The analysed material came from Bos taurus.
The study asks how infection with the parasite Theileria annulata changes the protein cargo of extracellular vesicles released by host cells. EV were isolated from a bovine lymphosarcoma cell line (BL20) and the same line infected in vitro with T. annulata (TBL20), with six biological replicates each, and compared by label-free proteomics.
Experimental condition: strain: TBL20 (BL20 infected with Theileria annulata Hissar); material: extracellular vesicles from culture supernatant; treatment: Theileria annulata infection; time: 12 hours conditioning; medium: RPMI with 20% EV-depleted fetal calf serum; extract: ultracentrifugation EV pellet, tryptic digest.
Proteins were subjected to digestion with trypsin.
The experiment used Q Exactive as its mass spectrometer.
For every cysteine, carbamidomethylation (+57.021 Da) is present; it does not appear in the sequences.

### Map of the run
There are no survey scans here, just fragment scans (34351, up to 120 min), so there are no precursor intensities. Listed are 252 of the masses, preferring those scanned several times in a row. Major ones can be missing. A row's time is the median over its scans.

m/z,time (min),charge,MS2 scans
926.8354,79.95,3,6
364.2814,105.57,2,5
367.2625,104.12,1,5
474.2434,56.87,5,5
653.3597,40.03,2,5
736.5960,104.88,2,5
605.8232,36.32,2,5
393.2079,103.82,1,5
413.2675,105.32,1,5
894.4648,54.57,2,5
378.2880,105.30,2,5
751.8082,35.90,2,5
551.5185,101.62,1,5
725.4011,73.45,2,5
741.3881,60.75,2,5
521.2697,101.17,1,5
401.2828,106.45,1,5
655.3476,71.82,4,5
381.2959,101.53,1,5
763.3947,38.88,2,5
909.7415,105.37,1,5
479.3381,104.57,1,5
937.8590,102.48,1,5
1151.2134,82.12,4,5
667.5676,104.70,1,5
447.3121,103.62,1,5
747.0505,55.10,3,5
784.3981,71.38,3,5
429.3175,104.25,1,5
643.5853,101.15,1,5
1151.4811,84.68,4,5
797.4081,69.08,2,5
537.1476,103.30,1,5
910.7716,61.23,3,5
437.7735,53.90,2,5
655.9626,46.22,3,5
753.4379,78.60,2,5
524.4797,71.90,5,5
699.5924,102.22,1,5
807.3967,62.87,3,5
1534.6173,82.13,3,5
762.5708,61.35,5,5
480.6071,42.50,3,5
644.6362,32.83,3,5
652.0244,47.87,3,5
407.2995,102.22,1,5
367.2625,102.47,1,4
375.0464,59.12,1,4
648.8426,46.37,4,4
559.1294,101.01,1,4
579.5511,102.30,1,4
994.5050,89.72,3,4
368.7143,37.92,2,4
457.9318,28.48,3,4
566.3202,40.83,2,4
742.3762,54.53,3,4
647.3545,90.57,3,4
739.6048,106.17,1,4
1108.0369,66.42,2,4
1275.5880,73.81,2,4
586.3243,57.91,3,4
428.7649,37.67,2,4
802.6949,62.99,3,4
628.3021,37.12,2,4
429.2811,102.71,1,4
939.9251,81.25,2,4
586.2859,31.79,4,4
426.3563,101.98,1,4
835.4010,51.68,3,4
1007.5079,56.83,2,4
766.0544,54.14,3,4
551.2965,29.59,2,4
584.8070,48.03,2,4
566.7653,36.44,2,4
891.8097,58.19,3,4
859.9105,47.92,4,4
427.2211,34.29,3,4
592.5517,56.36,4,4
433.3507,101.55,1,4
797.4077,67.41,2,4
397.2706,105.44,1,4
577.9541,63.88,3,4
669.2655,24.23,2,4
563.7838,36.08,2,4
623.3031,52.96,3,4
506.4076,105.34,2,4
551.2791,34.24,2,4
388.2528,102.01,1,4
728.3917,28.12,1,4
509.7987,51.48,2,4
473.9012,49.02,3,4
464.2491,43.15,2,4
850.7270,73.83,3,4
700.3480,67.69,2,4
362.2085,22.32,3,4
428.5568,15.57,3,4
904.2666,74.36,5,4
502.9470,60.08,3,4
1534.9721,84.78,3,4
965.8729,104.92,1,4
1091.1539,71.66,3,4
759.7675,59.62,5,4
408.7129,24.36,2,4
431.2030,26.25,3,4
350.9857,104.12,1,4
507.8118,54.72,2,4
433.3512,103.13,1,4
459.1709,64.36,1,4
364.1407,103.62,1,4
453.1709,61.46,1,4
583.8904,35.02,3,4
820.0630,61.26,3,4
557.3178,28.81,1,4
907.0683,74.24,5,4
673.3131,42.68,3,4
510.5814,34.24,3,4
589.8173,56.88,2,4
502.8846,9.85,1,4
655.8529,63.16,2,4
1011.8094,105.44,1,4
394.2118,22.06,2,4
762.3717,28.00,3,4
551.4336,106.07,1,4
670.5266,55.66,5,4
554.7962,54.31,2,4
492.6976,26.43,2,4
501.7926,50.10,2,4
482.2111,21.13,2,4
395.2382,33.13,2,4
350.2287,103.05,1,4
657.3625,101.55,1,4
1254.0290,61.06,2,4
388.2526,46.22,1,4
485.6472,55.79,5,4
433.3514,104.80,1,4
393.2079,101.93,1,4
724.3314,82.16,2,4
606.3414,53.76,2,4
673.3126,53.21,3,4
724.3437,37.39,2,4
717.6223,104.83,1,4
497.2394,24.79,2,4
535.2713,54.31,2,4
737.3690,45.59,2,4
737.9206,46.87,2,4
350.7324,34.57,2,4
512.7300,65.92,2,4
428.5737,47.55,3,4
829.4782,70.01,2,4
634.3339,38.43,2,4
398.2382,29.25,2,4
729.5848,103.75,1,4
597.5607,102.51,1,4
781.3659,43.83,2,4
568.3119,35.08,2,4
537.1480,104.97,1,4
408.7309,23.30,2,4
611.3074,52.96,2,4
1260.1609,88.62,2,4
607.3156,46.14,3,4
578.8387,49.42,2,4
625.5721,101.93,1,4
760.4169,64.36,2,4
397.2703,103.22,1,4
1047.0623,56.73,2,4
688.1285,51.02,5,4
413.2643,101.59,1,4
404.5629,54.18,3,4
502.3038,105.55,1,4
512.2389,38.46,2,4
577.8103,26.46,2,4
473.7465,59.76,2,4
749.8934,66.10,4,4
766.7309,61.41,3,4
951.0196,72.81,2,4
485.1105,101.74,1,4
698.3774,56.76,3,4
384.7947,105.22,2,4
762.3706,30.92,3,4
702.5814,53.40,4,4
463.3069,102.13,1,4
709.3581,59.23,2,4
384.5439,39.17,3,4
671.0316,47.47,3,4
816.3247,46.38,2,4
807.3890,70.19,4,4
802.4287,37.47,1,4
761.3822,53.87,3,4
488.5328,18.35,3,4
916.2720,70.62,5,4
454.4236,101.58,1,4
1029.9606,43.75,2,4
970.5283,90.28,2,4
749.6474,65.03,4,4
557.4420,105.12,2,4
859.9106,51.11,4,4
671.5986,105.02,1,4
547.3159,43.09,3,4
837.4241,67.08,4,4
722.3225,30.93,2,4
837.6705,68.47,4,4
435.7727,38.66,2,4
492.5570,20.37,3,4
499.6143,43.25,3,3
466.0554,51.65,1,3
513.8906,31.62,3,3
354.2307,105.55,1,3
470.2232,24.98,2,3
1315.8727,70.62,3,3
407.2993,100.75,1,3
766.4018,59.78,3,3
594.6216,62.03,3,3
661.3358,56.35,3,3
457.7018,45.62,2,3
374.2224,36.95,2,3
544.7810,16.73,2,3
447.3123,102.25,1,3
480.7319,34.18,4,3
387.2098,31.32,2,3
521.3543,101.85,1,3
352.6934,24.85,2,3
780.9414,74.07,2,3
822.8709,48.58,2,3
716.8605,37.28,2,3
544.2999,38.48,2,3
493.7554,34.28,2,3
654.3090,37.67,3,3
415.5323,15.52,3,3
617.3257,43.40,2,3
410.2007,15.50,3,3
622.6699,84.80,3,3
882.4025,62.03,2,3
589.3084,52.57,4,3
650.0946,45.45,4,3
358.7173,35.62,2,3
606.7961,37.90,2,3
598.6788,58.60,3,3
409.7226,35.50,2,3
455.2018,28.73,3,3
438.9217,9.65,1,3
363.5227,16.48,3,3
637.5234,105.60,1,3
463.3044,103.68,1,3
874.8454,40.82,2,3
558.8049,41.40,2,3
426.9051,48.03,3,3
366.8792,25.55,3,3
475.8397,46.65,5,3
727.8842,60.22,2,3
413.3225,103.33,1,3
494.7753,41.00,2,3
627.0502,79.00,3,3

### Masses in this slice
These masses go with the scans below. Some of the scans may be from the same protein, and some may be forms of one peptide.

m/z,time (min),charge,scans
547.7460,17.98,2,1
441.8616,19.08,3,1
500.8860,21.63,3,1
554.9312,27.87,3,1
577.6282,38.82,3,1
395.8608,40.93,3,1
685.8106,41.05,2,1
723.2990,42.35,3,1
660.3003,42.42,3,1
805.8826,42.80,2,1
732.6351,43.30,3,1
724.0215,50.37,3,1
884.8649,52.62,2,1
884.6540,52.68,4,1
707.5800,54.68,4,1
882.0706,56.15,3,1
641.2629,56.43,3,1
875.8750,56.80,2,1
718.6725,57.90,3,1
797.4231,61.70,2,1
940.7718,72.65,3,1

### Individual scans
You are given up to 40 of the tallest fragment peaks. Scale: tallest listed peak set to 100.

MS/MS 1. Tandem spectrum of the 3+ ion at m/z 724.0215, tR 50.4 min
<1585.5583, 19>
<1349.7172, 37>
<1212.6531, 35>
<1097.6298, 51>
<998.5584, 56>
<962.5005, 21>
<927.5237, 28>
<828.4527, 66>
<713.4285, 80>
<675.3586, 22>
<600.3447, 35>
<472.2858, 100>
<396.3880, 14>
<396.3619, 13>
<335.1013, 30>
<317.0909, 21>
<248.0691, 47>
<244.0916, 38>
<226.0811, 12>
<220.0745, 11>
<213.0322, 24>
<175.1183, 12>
Likeliest peptide: SCSLSSAQHDVAVDLQPLSR
Probability correct: 0.99
Competing matches: none in contention
Peak annotations: 175.12 = y1; 220.07 = a2; 248.07 = b2; 317.09 = b3-H2O; 335.10 = b3; 472.29 = y4; 600.34 = y5; 675.36 = y12++; 713.43 = y6; 828.45 = y7; 927.52 = y8; 998.56 = y9; 1097.63 = y10; 1212.65 = y11; 1349.72 = y12

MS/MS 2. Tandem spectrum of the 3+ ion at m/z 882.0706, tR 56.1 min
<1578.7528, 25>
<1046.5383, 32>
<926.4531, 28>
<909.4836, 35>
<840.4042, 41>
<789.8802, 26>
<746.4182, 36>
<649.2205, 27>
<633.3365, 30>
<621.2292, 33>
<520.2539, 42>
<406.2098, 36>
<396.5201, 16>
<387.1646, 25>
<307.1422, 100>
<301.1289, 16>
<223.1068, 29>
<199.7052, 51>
Likeliest peptide: YSDNWEAVTGTGSTEHYLINVCK
Probability correct: 0.90
Competing matches: none in contention
Peak annotations: 223.11 = a2; 301.13 = int. NW; 307.14 = y2; 387.16 = int. WEA; 406.21 = y3; 520.25 = y4; 633.34 = y5; 649.22 = b5-NH3; 746.42 = y6; 789.88 = y14++; 840.40 = y15++; 909.48 = y7; 1046.54 = y8; 1578.75 = y14

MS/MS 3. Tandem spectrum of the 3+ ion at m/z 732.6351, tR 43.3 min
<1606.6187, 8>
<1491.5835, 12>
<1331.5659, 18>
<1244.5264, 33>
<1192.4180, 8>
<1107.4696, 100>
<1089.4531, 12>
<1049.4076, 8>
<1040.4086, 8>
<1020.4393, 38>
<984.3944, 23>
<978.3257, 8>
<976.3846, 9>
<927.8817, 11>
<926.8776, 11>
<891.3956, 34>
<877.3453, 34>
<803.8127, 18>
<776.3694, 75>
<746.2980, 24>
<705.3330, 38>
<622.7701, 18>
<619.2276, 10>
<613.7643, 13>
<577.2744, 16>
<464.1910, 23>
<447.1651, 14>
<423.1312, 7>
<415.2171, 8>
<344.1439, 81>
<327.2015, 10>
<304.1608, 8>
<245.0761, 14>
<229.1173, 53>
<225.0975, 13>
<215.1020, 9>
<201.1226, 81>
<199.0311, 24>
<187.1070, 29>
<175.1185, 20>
Likeliest peptide: VEDVFDCSHSEDAGAICER
Probability correct: 0.99
Competing matches: none in contention
Peak annotations: 175.12 = y1; 187.11 = int. DV-CO; 201.12 = a2; 215.10 = int. DV; 225.10 = int. SH; 229.12 = b2; 245.08 = int. ED; 304.16 = y2; 344.14 = b3; 423.13 = int. FDC; 447.17 = y3-NH3; 464.19 = y3; 577.27 = y4; 613.76 = y11-H2O++; 622.77 = y11++; 705.33 = y6; 776.37 = y7; 803.81 = y14++; 877.35 = y15++; 891.40 = y8; 926.88 = y16++; 984.39 = y17++; 1020.44 = y9; 1040.41 = y18-NH3++; 1089.45 = y10-H2O; 1107.47 = y10; 1244.53 = y11; 1331.57 = y12; 1606.62 = y14

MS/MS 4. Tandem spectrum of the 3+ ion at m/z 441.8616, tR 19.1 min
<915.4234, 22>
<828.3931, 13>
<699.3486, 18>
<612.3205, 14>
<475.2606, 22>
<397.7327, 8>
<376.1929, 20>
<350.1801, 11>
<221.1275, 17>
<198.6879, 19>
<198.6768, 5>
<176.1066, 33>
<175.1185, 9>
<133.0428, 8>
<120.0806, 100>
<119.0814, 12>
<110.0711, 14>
Likeliest peptide: FTCSESHVNSR
Probability correct: 0.99
Competing matches: none in contention
Peak annotations: 110.07 = imm. H; 120.08 = imm. F; 133.04 = imm. C(cam); 175.12 = y1; 221.13 = a2; 350.18 = y6++; 376.19 = y3; 475.26 = y4; 612.32 = y5; 699.35 = y6; 828.39 = y7; 915.42 = y8

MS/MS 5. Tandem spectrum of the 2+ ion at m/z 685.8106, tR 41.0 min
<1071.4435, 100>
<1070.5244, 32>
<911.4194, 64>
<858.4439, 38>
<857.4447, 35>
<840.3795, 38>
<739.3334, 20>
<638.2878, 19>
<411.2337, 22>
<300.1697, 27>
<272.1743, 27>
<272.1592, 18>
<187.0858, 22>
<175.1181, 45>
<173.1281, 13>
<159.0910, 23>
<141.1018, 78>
Likeliest peptide: LWCATTANYDR
Probability correct: 0.99
Competing matches: none in contention
Peak annotations: 159.09 = imm. W; 175.12 = y1; 272.17 = a2; 300.17 = b2; 638.29 = y5; 739.33 = y6; 840.38 = y7; 911.42 = y8; 1071.44 = y9

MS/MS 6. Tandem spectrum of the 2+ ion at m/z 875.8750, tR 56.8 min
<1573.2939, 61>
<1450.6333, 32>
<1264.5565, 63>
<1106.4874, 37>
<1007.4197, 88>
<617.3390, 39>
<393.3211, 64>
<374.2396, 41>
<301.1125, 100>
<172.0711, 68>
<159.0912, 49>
Likeliest peptide: NGEWGTVCDDGWNLK
Probability correct: 0.99
Competing matches: none in contention
Peak annotations: 159.09 = imm. W; 172.07 = b2; 301.11 = b3; 374.24 = y3; 617.34 = y5; 1007.42 = y8; 1106.49 = y9; 1264.56 = y11; 1450.63 = y12

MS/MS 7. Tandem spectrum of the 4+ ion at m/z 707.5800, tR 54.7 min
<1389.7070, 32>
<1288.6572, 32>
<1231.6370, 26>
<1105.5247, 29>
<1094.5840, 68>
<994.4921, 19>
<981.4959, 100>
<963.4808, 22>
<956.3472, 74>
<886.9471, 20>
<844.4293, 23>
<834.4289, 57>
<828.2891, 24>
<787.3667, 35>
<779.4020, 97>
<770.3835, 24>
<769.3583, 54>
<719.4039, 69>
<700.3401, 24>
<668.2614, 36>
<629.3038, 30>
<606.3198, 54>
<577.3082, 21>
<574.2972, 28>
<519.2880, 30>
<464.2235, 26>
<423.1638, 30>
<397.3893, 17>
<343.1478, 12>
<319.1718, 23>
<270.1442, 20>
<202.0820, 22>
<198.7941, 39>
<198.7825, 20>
Likeliest peptide: SNVHDDCQVTNPATGHLFDLSSLSGR
Probability correct: 0.99
Competing matches: none in contention
Peak annotations: 202.08 = b2; 270.14 = int. PAT; 319.17 = y3; 464.22 = int. PATGH; 519.29 = y5; 577.31 = int. PATGHL; 606.32 = y6; 668.26 = b6; 719.40 = y7; 779.40 = y15++; 828.29 = b7; 834.43 = y8; 886.95 = y17++; 956.35 = b8; 963.48 = y9-H2O; 981.50 = y9; 1094.58 = y10; 1231.64 = y11; 1288.66 = y12; 1389.71 = y13
Probable second peptide in the scan: HTFSGVASVESSSGEAFHVGK, charge 3, m/z 707.34; its peaks: 629.30 = b6; 700.34 = b7; 787.37 = b8; 844.43 = y8; 1105.52 = y11

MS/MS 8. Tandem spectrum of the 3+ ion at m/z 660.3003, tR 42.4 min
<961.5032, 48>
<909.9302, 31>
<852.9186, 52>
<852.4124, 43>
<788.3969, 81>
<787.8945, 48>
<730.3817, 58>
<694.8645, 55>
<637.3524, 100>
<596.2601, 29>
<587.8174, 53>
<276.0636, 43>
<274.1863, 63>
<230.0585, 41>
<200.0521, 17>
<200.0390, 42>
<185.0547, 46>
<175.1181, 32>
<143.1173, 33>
Likeliest peptide: CDEDADVGRPQVFSEVR
Probability correct: 0.99
Competing matches: none in contention
Peak annotations: 175.12 = y1; 274.19 = y2; 276.06 = b2; 587.82 = y10++; 637.35 = y11++; 694.86 = y12++; 730.38 = y13++; 787.89 = y14++; 788.40 = y14++ 13C; 852.41 = y15++; 852.92 = y15++ 13C; 909.93 = y16++; 961.50 = y8

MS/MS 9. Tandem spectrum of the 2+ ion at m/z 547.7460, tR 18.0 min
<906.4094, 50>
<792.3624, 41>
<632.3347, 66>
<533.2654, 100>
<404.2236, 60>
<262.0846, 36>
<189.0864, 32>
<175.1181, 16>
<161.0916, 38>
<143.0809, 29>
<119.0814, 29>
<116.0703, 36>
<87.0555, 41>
Likeliest peptide: STNCVEGTAR
Probability correct: 0.99
Competing matches: none in contention
Peak annotations: 87.06 = imm. N; 161.09 = a2; 175.12 = y1; 189.09 = b2; 404.22 = y4; 533.27 = y5; 632.33 = y6; 792.36 = y7; 906.41 = y8

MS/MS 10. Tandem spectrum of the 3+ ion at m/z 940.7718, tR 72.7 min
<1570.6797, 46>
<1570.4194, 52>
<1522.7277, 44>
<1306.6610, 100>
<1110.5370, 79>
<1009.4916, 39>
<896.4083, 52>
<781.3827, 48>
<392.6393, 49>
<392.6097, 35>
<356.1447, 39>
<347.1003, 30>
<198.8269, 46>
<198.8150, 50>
Likeliest peptide: ACPEEPLECIVTDPVTLDQYDLSR
Probability correct: 0.90
Competing matches: none in contention
Peak annotations: 356.14 = int. PEE; 781.38 = y6; 896.41 = y7; 1009.49 = y8; 1110.54 = y9; 1306.66 = y11; 1522.73 = y13

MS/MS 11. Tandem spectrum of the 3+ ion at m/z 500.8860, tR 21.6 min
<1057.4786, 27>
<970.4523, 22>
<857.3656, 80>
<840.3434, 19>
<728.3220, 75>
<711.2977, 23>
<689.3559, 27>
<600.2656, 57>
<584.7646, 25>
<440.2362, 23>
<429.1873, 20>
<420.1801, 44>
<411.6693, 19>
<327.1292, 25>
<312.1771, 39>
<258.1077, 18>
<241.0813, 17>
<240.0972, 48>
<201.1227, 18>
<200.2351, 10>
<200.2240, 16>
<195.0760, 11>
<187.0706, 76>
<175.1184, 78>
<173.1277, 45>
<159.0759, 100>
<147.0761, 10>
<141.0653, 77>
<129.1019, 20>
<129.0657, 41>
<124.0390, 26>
Likeliest peptide: GEEQSLEQCQHR
Probability correct: 0.99
Competing matches: none in contention
Peak annotations: 159.08 = a2; 173.13 = int. SL-CO; 175.12 = y1; 187.07 = b2; 201.12 = int. SL; 240.10 = int. EQ-H2O; 258.11 = int. EQ; 312.18 = y2; 420.18 = y6-H2O++; 429.19 = y6++; 440.24 = y3; 584.76 = y9-NH3++; 600.27 = y4; 711.30 = y5-NH3; 728.32 = y5; 840.34 = y6-NH3; 857.37 = y6; 970.45 = y7; 1057.48 = y8

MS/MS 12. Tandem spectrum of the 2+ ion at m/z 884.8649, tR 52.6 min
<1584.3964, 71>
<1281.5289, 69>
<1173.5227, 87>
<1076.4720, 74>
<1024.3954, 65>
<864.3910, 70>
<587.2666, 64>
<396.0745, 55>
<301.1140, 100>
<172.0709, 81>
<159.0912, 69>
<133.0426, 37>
Likeliest peptide: NGEWGTVCDNGWNMK with an M+1 precursor
Probability correct: 0.90
Competing matches: none in contention
Peak annotations: 133.04 = imm. C(cam); 159.09 = imm. W; 172.07 = b2; 301.11 = b3; 1024.40 = y8; 1281.53 = y11

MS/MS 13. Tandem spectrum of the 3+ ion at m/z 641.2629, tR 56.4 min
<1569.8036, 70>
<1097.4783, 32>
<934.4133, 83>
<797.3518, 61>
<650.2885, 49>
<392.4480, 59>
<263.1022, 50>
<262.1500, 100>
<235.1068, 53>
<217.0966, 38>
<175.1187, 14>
Likeliest peptide: FDVDSCTYHFSWDSR
Probability correct: 0.99
Competing matches: none in contention
Peak annotations: 175.12 = y1; 235.11 = a2; 262.15 = y2; 263.10 = b2; 650.29 = y5; 797.35 = y6; 934.41 = y7; 1097.48 = y8

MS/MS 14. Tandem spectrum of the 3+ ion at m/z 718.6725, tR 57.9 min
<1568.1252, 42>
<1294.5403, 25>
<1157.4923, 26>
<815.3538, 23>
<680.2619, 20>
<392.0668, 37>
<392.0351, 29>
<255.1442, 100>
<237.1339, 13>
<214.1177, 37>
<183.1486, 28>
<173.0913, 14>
Likeliest peptide: AAATPISTFHDDSDEDLLHV
Probability correct: 0.90
Competing matches: none in contention
Peak annotations: 173.09 = int. AT; 214.12 = b3; 237.13 = y2-H2O; 255.14 = y2; 815.35 = y14++; 1157.49 = y10; 1294.54 = y11

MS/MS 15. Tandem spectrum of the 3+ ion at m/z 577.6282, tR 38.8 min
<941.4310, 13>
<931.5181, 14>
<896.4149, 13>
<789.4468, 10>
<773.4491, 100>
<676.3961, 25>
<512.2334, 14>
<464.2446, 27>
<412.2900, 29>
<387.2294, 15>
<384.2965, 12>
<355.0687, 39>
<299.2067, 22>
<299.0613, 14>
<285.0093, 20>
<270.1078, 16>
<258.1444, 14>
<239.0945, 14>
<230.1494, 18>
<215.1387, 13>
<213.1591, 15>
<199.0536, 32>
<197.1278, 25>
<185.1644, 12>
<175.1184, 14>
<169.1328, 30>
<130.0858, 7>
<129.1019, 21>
Likeliest peptide: CKPGDLESAPVLTTSR
Probability correct: 0.90
Competing matches: none in contention
Peak annotations: 175.12 = y1; 270.11 = int. PGD; 387.23 = y7++; 464.24 = y4; 512.23 = int. PGDLE; 676.40 = y6; 773.45 = y7; 931.52 = y9

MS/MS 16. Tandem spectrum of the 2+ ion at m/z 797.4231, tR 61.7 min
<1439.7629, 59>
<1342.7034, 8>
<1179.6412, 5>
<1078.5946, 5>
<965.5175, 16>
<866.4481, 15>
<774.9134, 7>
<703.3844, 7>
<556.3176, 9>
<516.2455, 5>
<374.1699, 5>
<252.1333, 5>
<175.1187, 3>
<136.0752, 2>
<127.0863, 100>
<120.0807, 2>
Likeliest peptide: not identified

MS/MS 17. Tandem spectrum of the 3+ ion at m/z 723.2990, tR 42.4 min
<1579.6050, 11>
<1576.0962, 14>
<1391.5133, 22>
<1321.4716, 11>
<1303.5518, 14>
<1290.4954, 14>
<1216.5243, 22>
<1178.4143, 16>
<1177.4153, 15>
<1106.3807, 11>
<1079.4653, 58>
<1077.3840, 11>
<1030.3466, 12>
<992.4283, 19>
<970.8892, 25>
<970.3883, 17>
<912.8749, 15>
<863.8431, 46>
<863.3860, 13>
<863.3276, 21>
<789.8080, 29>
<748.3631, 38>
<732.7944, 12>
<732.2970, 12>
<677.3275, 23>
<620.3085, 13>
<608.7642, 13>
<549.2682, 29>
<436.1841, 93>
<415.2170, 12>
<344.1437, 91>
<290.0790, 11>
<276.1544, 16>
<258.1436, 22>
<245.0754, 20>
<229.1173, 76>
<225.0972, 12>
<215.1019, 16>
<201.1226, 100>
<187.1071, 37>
Likeliest peptide: VEDVFDCSHSEDAGAICEK
Probability correct: 0.99
Competing matches: none in contention
Peak annotations: 187.11 = int. DV-CO; 201.12 = a2; 215.10 = int. DV; 225.10 = int. SH; 229.12 = b2; 245.08 = int. ED; 258.14 = y2-H2O; 276.15 = y2; 290.08 = int. CE; 344.14 = b3; 436.18 = y3; 549.27 = y4; 608.76 = y11++; 620.31 = y5; 677.33 = y6; 732.30 = y13++; 732.79 = y13++ 13C; 748.36 = y7; 789.81 = y14++; 863.39 = y8; 912.87 = y16++; 970.39 = y17++; 970.89 = y17++ 13C; 992.43 = y9; 1079.47 = y10; 1216.52 = y11; 1303.55 = y12

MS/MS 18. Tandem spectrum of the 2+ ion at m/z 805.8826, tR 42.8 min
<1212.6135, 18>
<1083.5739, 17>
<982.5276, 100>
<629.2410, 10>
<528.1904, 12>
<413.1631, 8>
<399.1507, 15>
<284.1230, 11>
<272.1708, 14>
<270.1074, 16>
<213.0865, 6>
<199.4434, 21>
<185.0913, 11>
Likeliest peptide: DPGEETPGGEGTLVPR
Probability correct: 0.90
Competing matches: none in contention
Peak annotations: 185.09 = a2; 213.09 = b2; 270.11 = b3; 272.17 = y2; 284.12 = int. PGE; 399.15 = b4; 413.16 = int. PGEE; 528.19 = b5; 629.24 = b6; 982.53 = y10; 1083.57 = y11; 1212.61 = y12

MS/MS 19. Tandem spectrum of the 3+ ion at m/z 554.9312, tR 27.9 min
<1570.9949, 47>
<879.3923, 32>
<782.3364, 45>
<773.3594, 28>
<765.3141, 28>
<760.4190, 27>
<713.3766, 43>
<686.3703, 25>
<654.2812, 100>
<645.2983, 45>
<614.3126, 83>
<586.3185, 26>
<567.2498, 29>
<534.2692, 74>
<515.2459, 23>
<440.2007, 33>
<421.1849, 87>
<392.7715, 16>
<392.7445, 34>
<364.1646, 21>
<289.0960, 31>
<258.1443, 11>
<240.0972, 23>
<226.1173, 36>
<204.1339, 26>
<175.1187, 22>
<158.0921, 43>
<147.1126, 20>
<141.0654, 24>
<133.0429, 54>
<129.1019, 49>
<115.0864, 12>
Likeliest peptide: KEEQVVCQQLGCGK
Probability correct: 0.90
Competing matches: none in contention
Peak annotations: 129.10 = y1-H2O; 133.04 = imm. C(cam); 147.11 = y1; 204.13 = y2; 258.14 = b2; 364.16 = y3; 421.18 = y4; 515.25 = b4; 534.27 = y5; 586.32 = a5; 614.31 = b5; 645.30 = y6-NH3; 713.38 = b6; 773.36 = y7-NH3

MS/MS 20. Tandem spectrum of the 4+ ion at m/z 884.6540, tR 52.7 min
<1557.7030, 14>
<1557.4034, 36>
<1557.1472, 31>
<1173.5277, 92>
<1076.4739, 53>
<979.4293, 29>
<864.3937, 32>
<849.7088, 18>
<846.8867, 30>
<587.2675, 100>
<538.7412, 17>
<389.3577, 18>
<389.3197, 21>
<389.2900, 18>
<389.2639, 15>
Likeliest peptide: VETDKYEFHINVCGPVSVGACPPDSGACQVSR
Probability correct: 0.60
Competing matches: none in contention
Peak annotations: 538.74 = y10++; 587.27 = y11++; 846.89 = b14++; 864.39 = y8; 979.43 = y9; 1076.47 = y10; 1173.53 = y11

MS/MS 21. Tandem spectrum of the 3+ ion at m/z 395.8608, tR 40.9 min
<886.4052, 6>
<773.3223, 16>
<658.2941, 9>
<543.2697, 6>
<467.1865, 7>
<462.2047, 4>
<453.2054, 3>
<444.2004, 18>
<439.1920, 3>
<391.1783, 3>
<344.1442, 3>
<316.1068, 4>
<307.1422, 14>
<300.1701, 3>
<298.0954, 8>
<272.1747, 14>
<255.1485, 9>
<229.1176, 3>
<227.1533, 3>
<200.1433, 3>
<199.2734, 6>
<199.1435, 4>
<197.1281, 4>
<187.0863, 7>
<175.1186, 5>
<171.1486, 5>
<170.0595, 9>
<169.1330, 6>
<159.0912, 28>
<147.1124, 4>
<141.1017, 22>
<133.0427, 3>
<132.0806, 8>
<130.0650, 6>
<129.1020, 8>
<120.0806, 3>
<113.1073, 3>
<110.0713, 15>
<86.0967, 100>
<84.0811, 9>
Likeliest peptide: IWLDDVHCK
Probability correct: 0.98
Competing matches: none in contention
Peak annotations: 84.08 = imm. K-NH3; 86.10 = imm. L/I; 110.07 = imm. H; 129.10 = y1-H2O; 133.04 = imm. C(cam); 147.11 = y1; 159.09 = imm. W; 229.12 = int. LD; 272.17 = a2; 298.10 = int. HC; 300.17 = b2; 307.14 = y2; 344.14 = int. LDD; 444.20 = y3; 467.19 = int. DDVH; 543.27 = y4; 658.29 = y5; 773.32 = y6; 886.41 = y7

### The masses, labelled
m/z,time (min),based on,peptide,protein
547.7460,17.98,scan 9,STNCVEGTAR,ATP1A1 (or a close relative)
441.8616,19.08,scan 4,FTCSESHVNSR,IGF2R
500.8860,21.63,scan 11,GEEQSLEQCQHR,CD5L
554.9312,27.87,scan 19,KEEQVVCQQLGCGK,CD5L
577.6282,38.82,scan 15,CKPGDLESAPVLTTSR,IGF2R
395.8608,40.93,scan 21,IWLDDVHCK,CD5L
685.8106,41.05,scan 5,LWCATTANYDR,IGF2R
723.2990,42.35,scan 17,VEDVFDCSHSEDAGAICEK,CD5L
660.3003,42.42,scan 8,CDEDADVGRPQVFSEVR,IGF2R
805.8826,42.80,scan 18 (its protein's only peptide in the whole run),DPGEETPGGEGTLVPR,FLVCR1 (rests on one peptide)
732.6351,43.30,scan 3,VEDVFDCSHSEDAGAICER,CD5L
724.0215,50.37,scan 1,SCSLSSAQHDVAVDLQPLSR,IGF2R
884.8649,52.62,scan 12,NGEWGTVCDNGWNMK with an M+1 precursor,CD5L
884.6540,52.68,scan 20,VETDKYEFHINVCGPVSVGACPPDSGACQVSR (uncertain),"IGF2R, if the peptide is right"
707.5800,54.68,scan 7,SNVHDDCQVTNPATGHLFDLSSLSGR,IGF2R
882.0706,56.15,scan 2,YSDNWEAVTGTGSTEHYLINVCK,IGF2R
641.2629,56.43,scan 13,FDVDSCTYHFSWDSR,IGF2R
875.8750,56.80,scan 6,NGEWGTVCDDGWNLK,CD5L
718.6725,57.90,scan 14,AAATPISTFHDDSDEDLLHV,IGF2R
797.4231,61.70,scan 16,unassigned,-
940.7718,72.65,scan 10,ACPEEPLECIVTDPVTLDQYDLSR,IGF2R

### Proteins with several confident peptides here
- Scans 1, 2, 4, 5, 7, 8, 10, 13, 14 and 15: 10 peptides of Cation-independent mannose-6-phosphate receptor (IGF2R, P08169). These scans cover residues 333-352, 595-610, 767-790, 1396-1418, 1483-1493, 1519-1544, 1934-1944, 1966-1982, 2117-2131 and 2480-2499 of its 2499 residues. Scan 20 may belong here too.
- Scans 3, 6, 11, 12, 17, 19 and 21: 7 peptides of CD5 molecule like (CD5L, A6QNW7). These scans cover residues 42-56, 109-127, 150-164, 217-235, 375-388 and 407-427 of its 451 residues.